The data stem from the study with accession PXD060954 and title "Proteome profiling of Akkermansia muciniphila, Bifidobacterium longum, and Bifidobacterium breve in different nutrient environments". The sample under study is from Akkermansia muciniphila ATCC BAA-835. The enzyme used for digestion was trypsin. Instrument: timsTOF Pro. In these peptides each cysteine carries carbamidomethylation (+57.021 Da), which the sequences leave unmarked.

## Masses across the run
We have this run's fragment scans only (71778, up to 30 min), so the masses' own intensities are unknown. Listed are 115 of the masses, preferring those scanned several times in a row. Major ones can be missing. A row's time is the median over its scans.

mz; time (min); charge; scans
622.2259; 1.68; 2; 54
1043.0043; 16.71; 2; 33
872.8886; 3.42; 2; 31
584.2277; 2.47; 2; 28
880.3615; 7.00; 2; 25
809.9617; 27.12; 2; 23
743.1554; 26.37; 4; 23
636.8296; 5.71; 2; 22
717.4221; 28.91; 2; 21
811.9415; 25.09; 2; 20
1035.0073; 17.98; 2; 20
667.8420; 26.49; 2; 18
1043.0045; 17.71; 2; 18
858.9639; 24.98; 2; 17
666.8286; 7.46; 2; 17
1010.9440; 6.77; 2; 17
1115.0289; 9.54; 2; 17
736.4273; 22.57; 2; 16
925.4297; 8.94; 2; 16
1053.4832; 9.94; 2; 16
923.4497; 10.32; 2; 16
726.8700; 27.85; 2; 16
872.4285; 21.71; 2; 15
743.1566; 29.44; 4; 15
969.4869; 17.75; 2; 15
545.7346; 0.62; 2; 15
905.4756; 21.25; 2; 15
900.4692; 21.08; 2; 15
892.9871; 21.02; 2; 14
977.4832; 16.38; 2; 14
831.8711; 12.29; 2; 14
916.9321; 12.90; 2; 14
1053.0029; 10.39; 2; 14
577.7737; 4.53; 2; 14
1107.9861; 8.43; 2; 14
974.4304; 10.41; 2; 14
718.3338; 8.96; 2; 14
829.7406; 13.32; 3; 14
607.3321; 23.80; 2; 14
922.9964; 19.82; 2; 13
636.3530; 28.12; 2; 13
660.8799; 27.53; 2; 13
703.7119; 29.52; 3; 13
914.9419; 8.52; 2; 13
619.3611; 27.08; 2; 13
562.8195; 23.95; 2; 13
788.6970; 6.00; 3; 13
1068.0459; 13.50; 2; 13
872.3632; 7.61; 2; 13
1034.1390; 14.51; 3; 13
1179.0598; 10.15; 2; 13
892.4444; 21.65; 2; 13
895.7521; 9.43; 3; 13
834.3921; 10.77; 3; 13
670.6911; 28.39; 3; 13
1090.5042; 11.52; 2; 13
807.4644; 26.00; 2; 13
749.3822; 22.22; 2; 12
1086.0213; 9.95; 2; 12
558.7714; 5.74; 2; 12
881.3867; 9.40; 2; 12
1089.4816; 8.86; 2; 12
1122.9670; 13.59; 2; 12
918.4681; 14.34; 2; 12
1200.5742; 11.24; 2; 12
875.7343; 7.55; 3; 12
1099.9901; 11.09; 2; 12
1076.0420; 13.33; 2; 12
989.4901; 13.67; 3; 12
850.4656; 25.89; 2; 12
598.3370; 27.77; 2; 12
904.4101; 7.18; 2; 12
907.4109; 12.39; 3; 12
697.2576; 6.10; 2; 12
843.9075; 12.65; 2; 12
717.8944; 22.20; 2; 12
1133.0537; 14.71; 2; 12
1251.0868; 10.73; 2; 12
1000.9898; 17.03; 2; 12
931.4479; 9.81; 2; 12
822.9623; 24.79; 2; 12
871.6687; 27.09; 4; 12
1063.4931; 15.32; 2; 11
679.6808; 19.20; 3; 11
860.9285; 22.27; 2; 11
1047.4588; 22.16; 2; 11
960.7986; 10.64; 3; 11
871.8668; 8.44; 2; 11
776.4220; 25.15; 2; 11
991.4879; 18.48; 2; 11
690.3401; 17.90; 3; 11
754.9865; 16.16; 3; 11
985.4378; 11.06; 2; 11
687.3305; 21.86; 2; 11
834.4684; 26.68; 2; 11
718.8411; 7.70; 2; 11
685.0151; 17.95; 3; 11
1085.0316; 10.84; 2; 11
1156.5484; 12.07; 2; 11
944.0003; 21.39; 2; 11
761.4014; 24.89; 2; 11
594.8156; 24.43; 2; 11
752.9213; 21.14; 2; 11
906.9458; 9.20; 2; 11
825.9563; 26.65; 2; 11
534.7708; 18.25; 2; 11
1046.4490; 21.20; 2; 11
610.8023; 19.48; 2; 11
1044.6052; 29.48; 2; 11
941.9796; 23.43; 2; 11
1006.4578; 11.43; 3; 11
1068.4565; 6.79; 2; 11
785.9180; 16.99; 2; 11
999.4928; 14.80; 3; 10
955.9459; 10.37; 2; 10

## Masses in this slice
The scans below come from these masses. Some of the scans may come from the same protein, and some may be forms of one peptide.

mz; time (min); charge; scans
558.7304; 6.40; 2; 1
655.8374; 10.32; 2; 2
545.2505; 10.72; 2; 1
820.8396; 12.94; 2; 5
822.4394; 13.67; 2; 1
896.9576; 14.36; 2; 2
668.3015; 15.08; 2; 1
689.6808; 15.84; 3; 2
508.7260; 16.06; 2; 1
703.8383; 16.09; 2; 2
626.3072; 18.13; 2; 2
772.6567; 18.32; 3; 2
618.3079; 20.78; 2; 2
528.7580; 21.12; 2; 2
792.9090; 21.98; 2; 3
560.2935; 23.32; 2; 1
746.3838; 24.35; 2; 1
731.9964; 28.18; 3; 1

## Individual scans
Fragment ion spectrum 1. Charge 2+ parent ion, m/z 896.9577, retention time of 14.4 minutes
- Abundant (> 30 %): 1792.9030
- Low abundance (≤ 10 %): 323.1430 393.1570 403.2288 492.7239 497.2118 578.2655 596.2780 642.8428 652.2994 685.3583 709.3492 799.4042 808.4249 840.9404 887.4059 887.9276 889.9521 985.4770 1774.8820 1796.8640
Interpretation: NHASSVIVWNPGQQGAK
Posterior probability: 99%
Ions assigned:
323.1430  b3
393.1570  b4-NH3
403.2288  y4
497.2118  b5
578.2655  b6-H2O
596.2780  b6
685.3583  y7
709.3492  b7
799.4042  y8
808.4249  b8
985.4770  y9
1792.9030  p

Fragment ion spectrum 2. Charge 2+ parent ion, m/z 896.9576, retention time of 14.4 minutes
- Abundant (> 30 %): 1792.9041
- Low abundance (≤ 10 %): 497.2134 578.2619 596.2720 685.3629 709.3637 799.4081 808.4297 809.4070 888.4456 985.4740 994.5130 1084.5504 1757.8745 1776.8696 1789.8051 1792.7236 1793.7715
Same precursor as scan 1 and at about the same time. Recurring here: scan 1's b5, b6, b7, b8, y7, y8 and y9.
Interpretation: NHASSVIVWNPGQQGAK
Posterior probability: 90%
Ions assigned:
497.2134  b5
578.2619  b6-H2O
596.2720  b6
685.3629  y7
709.3637  b7
799.4081  y8
808.4297  b8
888.4456  p-NH3²⁺
985.4740  y9
994.5130  b9
1084.5504  y10
1792.9041  p

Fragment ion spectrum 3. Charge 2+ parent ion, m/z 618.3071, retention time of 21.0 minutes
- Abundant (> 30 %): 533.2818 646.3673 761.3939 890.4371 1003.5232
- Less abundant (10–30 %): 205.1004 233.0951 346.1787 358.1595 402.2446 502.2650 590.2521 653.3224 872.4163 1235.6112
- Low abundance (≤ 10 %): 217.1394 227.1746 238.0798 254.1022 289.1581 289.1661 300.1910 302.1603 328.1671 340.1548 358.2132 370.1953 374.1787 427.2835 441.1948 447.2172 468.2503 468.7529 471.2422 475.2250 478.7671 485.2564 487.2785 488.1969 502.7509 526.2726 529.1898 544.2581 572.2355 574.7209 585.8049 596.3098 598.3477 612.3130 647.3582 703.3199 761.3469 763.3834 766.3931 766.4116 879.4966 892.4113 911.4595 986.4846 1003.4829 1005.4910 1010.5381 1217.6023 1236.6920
Interpretation: TMLEDLMLNR
Posterior probability: 99%
Ions assigned:
205.1004  a2
233.0951  b2
289.1581  y2
328.1671  b3-H2O
346.1787  b3
358.1595  int. LED
402.2446  y3
471.2422  int. LEDL
475.2250  b4
502.2650  y8²⁺
533.2818  y4
572.2355  b5-H2O
590.2521  b5
646.3673  y5
761.3939  y6
872.4163  y7-H2O
890.4371  y7
986.4846  y8-NH3
1003.5232  y8
1235.6112  p
Likely interfering peptide: LLMLLGQSAYK, 2+, precursor 618.85. Ions: b2 227.1746, b3 358.2132, y6 653.3224, y7 766.4116, y8 879.4966

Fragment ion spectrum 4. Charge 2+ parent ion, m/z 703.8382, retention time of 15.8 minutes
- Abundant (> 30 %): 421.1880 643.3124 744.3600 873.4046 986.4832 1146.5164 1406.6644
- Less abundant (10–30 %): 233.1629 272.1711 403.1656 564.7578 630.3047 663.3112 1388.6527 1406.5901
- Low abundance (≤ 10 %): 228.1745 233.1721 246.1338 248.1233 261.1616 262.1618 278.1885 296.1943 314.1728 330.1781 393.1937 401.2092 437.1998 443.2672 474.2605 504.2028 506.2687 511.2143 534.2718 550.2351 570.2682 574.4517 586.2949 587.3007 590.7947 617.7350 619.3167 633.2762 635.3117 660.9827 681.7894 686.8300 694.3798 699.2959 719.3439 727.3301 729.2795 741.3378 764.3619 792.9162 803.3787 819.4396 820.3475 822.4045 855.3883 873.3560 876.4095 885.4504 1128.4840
Interpretation: FLCIETGNAEPR
Posterior probability: 99%
Ions assigned:
233.1629  a2
261.1616  b2
272.1711  y2
393.1937  a3
401.2092  y3
403.1656  int. CIE
421.1880  b3
437.1998  y8²⁺
534.2718  b4
564.7578  y10-H2O²⁺
586.2949  y5
630.3047  y11²⁺
643.3124  y6
663.3112  b5
727.3301  y7-NH3
744.3600  y7
764.3619  b6
803.3787  b7-H2O
855.3883  y8-H2O
873.4046  y8
986.4832  y9
1146.5164  y10
1406.6644  p

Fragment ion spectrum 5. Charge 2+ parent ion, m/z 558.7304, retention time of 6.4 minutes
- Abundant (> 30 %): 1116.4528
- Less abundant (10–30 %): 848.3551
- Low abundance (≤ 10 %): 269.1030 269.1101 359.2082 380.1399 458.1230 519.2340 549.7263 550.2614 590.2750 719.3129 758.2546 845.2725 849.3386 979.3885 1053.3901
Interpretation: HMEEACSPR
Posterior probability: 99%
Ions assigned:
269.1101  b2
359.2082  y3
380.1399  b3-H2O
519.2340  y4
549.7263  p-H2O²⁺
590.2750  y5
719.3129  y6
758.2546  b6
848.3551  y7
979.3885  y8
1116.4528  p

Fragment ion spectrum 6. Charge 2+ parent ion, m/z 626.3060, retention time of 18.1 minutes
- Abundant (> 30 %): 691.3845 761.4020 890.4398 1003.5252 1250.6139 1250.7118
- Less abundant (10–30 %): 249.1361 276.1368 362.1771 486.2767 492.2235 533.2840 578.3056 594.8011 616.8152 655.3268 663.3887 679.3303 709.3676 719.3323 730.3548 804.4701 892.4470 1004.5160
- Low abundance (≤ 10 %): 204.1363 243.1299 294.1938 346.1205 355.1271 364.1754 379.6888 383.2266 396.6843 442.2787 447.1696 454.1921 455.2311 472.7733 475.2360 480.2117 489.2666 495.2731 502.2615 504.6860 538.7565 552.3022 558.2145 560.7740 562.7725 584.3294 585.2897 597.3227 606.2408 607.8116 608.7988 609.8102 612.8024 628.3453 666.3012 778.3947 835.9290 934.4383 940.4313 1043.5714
Relative to scan 3, the neutral mass is about 16.00 Da heavier. Shared peaks include scan 3's y4, y6, y7, y8 and y8²⁺. Shifted by that mass: scan 3's b3 to 362.1771, b5 to 606.2408.
Interpretation: TM[Oxidation]LEDLMLNR
Posterior probability: 99%
Ions assigned:
362.1771  b3
502.2615  y8²⁺
533.2840  y4
606.2408  b5
655.3268  b6-CH4SO
719.3323  b6
761.4020  y6
890.4398  y7
1003.5252  y8

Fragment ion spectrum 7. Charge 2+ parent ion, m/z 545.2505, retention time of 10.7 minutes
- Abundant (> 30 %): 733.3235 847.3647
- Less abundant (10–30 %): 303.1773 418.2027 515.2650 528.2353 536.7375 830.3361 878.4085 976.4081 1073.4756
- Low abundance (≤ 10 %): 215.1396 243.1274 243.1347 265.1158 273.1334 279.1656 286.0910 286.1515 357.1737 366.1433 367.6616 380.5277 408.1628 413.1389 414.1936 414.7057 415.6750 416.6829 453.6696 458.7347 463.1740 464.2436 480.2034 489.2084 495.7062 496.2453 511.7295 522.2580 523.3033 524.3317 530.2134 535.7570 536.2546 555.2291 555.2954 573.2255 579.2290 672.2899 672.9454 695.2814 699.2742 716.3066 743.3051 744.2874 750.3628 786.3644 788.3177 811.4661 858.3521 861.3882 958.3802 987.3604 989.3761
Interpretation: LENWEDQR
Posterior probability: 99%
Ions assigned:
215.1396  a2
243.1347  b2
286.1515  y2-NH3
303.1773  y2
357.1737  b3
415.6750  y6-NH3²⁺
418.2027  y3
530.2134  y4-NH3
536.7375  p-NH3²⁺
672.2899  b5
716.3066  y5-NH3
733.3235  y5
830.3361  y6-NH3
847.3647  y6
976.4081  y7

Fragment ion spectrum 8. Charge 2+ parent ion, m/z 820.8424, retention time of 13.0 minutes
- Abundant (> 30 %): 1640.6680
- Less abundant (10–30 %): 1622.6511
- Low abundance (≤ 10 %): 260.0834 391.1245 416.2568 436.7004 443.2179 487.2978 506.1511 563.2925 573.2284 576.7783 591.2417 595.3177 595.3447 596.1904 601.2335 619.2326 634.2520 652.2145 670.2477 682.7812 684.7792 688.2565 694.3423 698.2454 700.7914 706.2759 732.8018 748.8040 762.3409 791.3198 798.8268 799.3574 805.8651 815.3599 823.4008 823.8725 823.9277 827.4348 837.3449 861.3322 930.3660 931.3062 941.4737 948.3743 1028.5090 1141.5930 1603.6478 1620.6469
Interpretation: unassigned

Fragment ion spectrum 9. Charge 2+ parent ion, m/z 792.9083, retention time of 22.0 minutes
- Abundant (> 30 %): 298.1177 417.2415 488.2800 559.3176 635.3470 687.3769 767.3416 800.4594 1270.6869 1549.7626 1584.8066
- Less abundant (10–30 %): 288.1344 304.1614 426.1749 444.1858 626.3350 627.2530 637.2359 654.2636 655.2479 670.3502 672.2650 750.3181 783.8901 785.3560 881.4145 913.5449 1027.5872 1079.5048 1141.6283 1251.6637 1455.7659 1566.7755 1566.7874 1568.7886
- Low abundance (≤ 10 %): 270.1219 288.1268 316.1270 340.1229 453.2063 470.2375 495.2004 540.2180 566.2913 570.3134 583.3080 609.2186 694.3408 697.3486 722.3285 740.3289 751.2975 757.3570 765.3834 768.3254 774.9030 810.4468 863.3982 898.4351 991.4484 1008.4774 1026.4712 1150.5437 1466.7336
Interpretation: EWQNNLLQAALER
Posterior probability: 99%
Ions assigned:
288.1344  a2
298.1177  b2-H2O
304.1614  y2
316.1270  b2
417.2415  y3
426.1749  b3-H2O
444.1858  b3
470.2375  int. QNNL
488.2800  y4
540.2180  b4-H2O
559.3176  y5
626.3350  y11-H2O²⁺
635.3470  y11²⁺
654.2636  b5-H2O
655.2479  b5-NH3
670.3502  y6-NH3
672.2650  b5
687.3769  y6
757.3570  a6
767.3416  b6-H2O
768.3254  b6-NH3
785.3560  b6
800.4594  y7
881.4145  b7-NH3
898.4351  b7
913.5449  y8
1008.4774  b8-H2O
1027.5872  y9
1141.6283  y10
1251.6637  y11-H2O
1455.7659  y12
1584.8066  p

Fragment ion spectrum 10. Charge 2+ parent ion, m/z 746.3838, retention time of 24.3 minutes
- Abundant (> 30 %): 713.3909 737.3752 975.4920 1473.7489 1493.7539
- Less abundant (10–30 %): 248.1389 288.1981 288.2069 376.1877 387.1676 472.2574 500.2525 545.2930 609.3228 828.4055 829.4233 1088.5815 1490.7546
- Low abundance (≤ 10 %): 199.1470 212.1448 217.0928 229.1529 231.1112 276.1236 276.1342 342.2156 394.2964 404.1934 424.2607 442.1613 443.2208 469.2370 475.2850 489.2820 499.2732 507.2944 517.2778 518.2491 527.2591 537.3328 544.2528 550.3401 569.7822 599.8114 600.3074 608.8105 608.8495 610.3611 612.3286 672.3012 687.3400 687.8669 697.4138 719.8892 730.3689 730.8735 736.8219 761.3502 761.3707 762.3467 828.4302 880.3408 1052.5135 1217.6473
Interpretation: QFQIFDYYVLR
Posterior probability: 99%
Ions assigned:
248.1389  a2
276.1342  b2
288.2069  y2
376.1877  int. IFD
387.1676  b3-NH3
404.1934  b3
442.1613  int. DYY
489.2820  a4
499.2732  b4-H2O
500.2525  b4-NH3
517.2778  b4
550.3401  y4
599.8114  y9-H2O²⁺
600.3074  y9-NH3²⁺
608.8105  y9²⁺
713.3909  y5
737.3752  p-H2O²⁺
761.3707  b6-H2O
762.3467  b6-NH3
828.4302  y6
975.4920  y7
1088.5815  y8

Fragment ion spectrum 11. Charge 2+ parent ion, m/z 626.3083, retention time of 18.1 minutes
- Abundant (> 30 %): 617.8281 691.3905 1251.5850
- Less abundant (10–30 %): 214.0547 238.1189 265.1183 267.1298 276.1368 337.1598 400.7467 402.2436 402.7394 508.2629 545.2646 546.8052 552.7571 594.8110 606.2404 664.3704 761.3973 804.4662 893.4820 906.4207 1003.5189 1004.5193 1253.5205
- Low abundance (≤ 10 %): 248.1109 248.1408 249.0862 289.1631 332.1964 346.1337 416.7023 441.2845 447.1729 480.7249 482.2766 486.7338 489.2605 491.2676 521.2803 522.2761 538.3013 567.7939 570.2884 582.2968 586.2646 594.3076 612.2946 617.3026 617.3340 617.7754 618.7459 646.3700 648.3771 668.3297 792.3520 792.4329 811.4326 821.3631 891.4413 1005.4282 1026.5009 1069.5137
Same precursor as scan 6 and at about the same time. Recurring here: that scan's b5, y6 and y8.
Interpretation: TM[Oxidation]LEDLMLNR
Posterior probability: 90%
Ions assigned:
249.0862  b2
289.1631  y2
402.2436  y3
594.3076  p-CH4SO²⁺
606.2404  b5
617.3026  p-H2O²⁺
646.3700  y5
761.3973  y6
1003.5189  y8
1004.5193  y8 M+1

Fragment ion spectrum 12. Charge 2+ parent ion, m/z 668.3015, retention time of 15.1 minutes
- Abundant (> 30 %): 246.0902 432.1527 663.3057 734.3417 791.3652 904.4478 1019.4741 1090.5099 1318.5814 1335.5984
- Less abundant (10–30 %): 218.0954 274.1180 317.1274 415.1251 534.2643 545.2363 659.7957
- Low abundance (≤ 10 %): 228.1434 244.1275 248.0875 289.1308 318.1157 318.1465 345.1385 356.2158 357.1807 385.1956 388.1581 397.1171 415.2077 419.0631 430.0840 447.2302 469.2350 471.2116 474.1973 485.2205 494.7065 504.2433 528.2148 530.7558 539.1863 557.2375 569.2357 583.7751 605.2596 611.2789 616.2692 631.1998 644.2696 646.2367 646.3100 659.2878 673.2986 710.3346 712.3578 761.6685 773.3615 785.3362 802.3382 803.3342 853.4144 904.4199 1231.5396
Interpretation: NMADLGAESWNK
Posterior probability: 99%
Ions assigned:
218.0954  a2
244.1275  y2-NH3
246.0902  b2
274.1180  int. SW
289.1308  a3
317.1274  b3
345.1385  int. GAES
388.1581  int. SWN
415.1251  b4-NH3
432.1527  b4
447.2302  y3
474.1973  int. AESW
528.2148  b5-NH3
534.2643  y4
545.2363  b5
611.2789  y11²⁺
663.3057  y5
673.2986  b7
734.3417  y6
773.3615  y7-H2O
791.3652  y7
802.3382  b8
904.4478  y8
1019.4741  y9
1090.5099  y10
1335.5984  p

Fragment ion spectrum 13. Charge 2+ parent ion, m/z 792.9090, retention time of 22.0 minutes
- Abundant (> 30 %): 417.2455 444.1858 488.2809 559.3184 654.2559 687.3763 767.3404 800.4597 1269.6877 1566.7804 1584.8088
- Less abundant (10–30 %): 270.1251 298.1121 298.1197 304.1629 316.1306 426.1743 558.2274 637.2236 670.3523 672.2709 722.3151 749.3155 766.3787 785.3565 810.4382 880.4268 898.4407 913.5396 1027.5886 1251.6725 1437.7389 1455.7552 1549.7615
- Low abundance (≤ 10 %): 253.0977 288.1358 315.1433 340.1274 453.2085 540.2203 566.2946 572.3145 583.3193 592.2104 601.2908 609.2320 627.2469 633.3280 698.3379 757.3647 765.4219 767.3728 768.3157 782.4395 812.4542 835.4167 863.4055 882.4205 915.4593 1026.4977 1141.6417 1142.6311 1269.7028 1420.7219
Same precursor as scan 9 and at about the same time. Shared peaks include scan 9's y4, y5, y6, y7, y8, y9, y10 and y12.
Interpretation: EWQNNLLQAALER
Posterior probability: 99%
Ions assigned:
288.1358  a2
298.1197  b2-H2O
304.1629  y2
315.1433  int. WQ
316.1306  b2
417.2455  y3
426.1743  b3-H2O
444.1858  b3
488.2809  y4
540.2203  b4-H2O
558.2274  b4
559.3184  y5
654.2559  b5-H2O
670.3523  y6-NH3
672.2709  b5
687.3763  y6
757.3647  a6
767.3404  b6-H2O
785.3565  b6
800.4597  y7
880.4268  b7-H2O
898.4407  b7
913.5396  y8
1026.4977  b8
1027.5886  y9
1141.6417  y10
1251.6725  y11-H2O
1269.6877  y11
1455.7552  y12
1584.8088  p

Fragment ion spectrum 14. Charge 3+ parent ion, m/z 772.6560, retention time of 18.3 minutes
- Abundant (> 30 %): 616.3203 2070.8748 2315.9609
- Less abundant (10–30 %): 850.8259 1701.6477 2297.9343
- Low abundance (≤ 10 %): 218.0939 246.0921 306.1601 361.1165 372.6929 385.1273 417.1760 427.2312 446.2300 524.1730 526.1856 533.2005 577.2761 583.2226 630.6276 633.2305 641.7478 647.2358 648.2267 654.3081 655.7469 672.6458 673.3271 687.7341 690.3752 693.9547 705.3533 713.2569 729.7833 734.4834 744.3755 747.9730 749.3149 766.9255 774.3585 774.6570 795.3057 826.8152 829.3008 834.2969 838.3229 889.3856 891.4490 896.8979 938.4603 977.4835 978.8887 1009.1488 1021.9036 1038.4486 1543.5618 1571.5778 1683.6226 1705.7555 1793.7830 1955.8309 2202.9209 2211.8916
Interpretation: no confident match

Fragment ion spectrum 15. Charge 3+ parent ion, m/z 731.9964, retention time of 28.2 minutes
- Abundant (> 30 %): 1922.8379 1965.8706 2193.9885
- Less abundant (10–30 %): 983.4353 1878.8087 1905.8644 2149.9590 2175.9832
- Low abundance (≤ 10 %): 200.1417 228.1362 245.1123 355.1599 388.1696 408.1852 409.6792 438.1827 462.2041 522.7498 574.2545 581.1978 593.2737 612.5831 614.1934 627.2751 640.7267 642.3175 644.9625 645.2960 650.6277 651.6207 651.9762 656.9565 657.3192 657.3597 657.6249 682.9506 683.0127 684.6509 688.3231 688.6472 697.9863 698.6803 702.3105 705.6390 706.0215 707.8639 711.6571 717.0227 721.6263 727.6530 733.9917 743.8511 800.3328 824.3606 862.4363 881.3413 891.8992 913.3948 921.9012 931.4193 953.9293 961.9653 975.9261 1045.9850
Interpretation: no peptide assigned

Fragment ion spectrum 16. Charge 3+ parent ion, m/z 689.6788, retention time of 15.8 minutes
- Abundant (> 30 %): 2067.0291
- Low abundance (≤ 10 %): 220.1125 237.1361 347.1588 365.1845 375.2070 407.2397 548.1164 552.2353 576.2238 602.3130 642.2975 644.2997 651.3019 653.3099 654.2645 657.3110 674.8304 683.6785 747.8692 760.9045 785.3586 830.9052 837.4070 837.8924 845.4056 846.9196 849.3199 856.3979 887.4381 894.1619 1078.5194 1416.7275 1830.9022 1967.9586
Interpretation: VHGLEDIPFREEAAQPMK
Posterior probability: 90%
Ions assigned:
237.1361  b2
375.2070  y3
407.2397  b4
651.3019  b6
683.6785  p-H2O³⁺
830.9052  y14²⁺
846.9196  b15²⁺
887.4381  y15²⁺
1416.7275  y12
1830.9022  y16
1967.9586  y17
2067.0291  p

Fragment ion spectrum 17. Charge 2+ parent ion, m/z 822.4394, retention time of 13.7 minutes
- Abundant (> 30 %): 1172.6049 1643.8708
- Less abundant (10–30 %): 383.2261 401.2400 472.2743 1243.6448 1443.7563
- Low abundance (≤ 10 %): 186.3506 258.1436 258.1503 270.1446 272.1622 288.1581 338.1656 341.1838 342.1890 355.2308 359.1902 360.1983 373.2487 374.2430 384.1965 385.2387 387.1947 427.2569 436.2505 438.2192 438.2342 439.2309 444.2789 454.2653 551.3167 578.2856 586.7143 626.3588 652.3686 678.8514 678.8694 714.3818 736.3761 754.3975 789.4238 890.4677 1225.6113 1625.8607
Interpretation: SISLAPGQTHTLYQK
Posterior probability: 99%
Ions assigned:
258.1436  y2-NH3
270.1446  b3-H2O
272.1622  int. SLA
288.1581  b3
383.2261  b4-H2O
401.2400  b4
438.2342  y3
444.2789  a5
454.2653  b5-H2O
472.2743  b5
551.3167  y4
578.2856  y10-NH3²⁺
626.3588  b7
652.3686  y5
678.8694  y12²⁺
754.3975  b8
789.4238  y6
890.4677  y7
1172.6049  y10
1225.6113  y11-H2O
1243.6448  y11
1443.7563  y13
1643.8708  p

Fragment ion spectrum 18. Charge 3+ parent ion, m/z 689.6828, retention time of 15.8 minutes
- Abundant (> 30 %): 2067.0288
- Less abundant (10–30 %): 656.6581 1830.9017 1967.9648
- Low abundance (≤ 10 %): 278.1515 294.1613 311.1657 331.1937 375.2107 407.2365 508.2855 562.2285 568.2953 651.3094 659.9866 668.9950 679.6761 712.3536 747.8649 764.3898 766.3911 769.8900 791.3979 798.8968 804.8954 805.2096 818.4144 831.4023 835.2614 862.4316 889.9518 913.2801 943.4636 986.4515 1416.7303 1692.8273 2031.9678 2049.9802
Same precursor as scan 16 and at about the same time. Recurring here: scan 16's b4, b6, y3, y12, y16 and y17.
Interpretation: VHGLEDIPFREEAAQPMK
Posterior probability: 99%
Ions assigned:
278.1515  y2
294.1613  b3
375.2107  y3
407.2365  b4
651.3094  b6
656.6581  y17³⁺
764.3898  b7
766.3911  y13²⁺
1416.7303  y12
1692.8273  b15
1830.9017  y16
1967.9648  y17
2067.0288  p

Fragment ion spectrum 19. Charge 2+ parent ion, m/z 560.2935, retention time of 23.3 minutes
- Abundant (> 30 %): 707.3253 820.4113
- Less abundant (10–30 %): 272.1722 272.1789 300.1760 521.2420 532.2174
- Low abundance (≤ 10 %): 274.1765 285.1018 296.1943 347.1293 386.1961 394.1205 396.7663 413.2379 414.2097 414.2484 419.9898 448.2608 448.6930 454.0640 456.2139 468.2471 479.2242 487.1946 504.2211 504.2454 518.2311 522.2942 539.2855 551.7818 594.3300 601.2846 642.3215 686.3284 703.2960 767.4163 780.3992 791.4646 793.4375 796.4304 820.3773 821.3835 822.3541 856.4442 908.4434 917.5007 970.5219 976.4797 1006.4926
Interpretation: LWLWNMTR
Posterior probability: 95%
Ions assigned:
272.1789  a2
300.1760  b2
414.2097  int. LWN
504.2211  y4-NH3
521.2420  y4
551.7818  p-NH3²⁺
707.3253  y5
820.4113  y6
1006.4926  y7

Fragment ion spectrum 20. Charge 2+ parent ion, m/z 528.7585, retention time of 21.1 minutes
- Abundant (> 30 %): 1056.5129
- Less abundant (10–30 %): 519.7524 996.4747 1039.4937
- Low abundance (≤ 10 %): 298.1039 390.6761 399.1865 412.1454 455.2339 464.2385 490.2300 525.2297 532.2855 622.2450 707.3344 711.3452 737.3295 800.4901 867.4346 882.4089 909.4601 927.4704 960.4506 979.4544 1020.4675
Interpretation: none found

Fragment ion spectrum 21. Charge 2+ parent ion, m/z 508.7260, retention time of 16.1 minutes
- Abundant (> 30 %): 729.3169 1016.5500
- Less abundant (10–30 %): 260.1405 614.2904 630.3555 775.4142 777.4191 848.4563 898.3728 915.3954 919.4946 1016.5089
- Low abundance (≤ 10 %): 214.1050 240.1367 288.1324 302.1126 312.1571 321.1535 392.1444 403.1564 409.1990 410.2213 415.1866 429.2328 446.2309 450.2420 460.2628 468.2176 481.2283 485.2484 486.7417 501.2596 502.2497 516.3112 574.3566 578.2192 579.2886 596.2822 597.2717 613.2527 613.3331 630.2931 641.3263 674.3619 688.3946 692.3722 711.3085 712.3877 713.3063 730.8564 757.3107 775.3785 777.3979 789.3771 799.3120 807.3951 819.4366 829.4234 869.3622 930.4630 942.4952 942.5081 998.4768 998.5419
Interpretation: TWDEFYR
Posterior probability: 99%
Ions assigned:
260.1405  a2
288.1324  b2
302.1126  int. WD
321.1535  y2-NH3
392.1444  int. DEF
403.1564  b3
468.2176  y3-NH3
485.2484  y3
578.2192  int. WDEF
596.2822  y4-H2O
614.2904  y4
711.3085  y5-H2O
729.3169  y5
898.3728  y6-NH3
915.3954  y6

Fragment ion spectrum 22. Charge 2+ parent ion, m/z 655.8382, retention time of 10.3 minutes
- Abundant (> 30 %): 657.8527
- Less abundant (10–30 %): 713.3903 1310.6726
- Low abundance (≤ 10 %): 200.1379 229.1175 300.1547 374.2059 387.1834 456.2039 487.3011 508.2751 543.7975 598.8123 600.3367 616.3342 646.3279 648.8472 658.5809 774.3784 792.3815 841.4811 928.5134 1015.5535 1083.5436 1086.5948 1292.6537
Interpretation: NIYKPEQGSFK
Posterior probability: 90%
Ions assigned:
200.1379  a2
598.8123  y10²⁺
616.3342  b5
774.3784  y7-H2O
792.3815  y7
1083.5436  y9
1310.6726  p

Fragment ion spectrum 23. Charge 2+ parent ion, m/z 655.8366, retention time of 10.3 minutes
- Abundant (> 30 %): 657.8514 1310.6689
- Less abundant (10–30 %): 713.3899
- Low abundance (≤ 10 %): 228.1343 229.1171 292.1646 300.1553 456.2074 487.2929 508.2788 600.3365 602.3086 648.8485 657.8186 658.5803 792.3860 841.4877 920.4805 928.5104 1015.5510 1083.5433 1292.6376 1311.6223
Interpretation: NIYKPEQGSFK
Posterior probability: 90%
Ions assigned:
228.1343  b2
792.3860  y7
920.4805  y8
1083.5433  y9
1310.6689  p

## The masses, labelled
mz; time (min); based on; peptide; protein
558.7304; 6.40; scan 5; HMEEACSPR; Putative glucose-6-phosphate 1-epimerase (B2URK1)
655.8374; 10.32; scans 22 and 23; NIYKPEQGSFK; RNA polymerase, sigma-24 subunit, ECF subfamily (B2ULF1)
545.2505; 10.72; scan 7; LENWEDQR; RNA polymerase, sigma-24 subunit, ECF subfamily (B2ULF1)
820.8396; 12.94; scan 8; unknown; -
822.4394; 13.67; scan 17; SISLAPGQTHTLYQK; Putative glucose-6-phosphate 1-epimerase (B2URK1)
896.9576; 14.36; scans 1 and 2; NHASSVIVWNPGQQGAK; Putative glucose-6-phosphate 1-epimerase (B2URK1)
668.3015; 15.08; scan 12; NMADLGAESWNK; Putative glucose-6-phosphate 1-epimerase (B2URK1)
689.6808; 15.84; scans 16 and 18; VHGLEDIPFREEAAQPMK; Putative glucose-6-phosphate 1-epimerase (B2URK1)
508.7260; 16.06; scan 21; TWDEFYR; RNA polymerase, sigma-24 subunit, ECF subfamily (B2ULF1)
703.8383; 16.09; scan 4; FLCIETGNAEPR; Putative glucose-6-phosphate 1-epimerase (B2URK1)
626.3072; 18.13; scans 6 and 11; TM[Oxidation]LEDLMLNR; Putative glucose-6-phosphate 1-epimerase (B2URK1)
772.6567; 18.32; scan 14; unknown; -
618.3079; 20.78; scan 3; TMLEDLMLNR; Putative glucose-6-phosphate 1-epimerase (B2URK1)
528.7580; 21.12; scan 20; unknown; -
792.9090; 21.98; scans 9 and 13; EWQNNLLQAALER; RNA polymerase, sigma-24 subunit, ECF subfamily (B2ULF1)
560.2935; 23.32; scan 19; LWLWNMTR; RNA polymerase, sigma-24 subunit, ECF subfamily (B2ULF1)
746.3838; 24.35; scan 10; QFQIFDYYVLR; RNA polymerase, sigma-24 subunit, ECF subfamily (B2ULF1)
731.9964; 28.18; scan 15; unknown; -

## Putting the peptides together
- Scans 1, 2, 3, 4, 5, 6, 11, 12, 16, 17 and 18: 7 peptides of Putative glucose-6-phosphate 1-epimerase (Amuc_1261, B2URK1). These scans cover residues 158-175, 200-209, 216-271 and 276-284 of its 284 residues.
- Scans 7, 9, 10, 13, 19, 21, 22 and 23: 6 peptides of RNA polymerase, sigma-24 subunit, ECF subfamily (Amuc_1517, B2ULF1). These scans cover residues 34-48, 86-104, 152-164 and 173-183 of its 228 residues.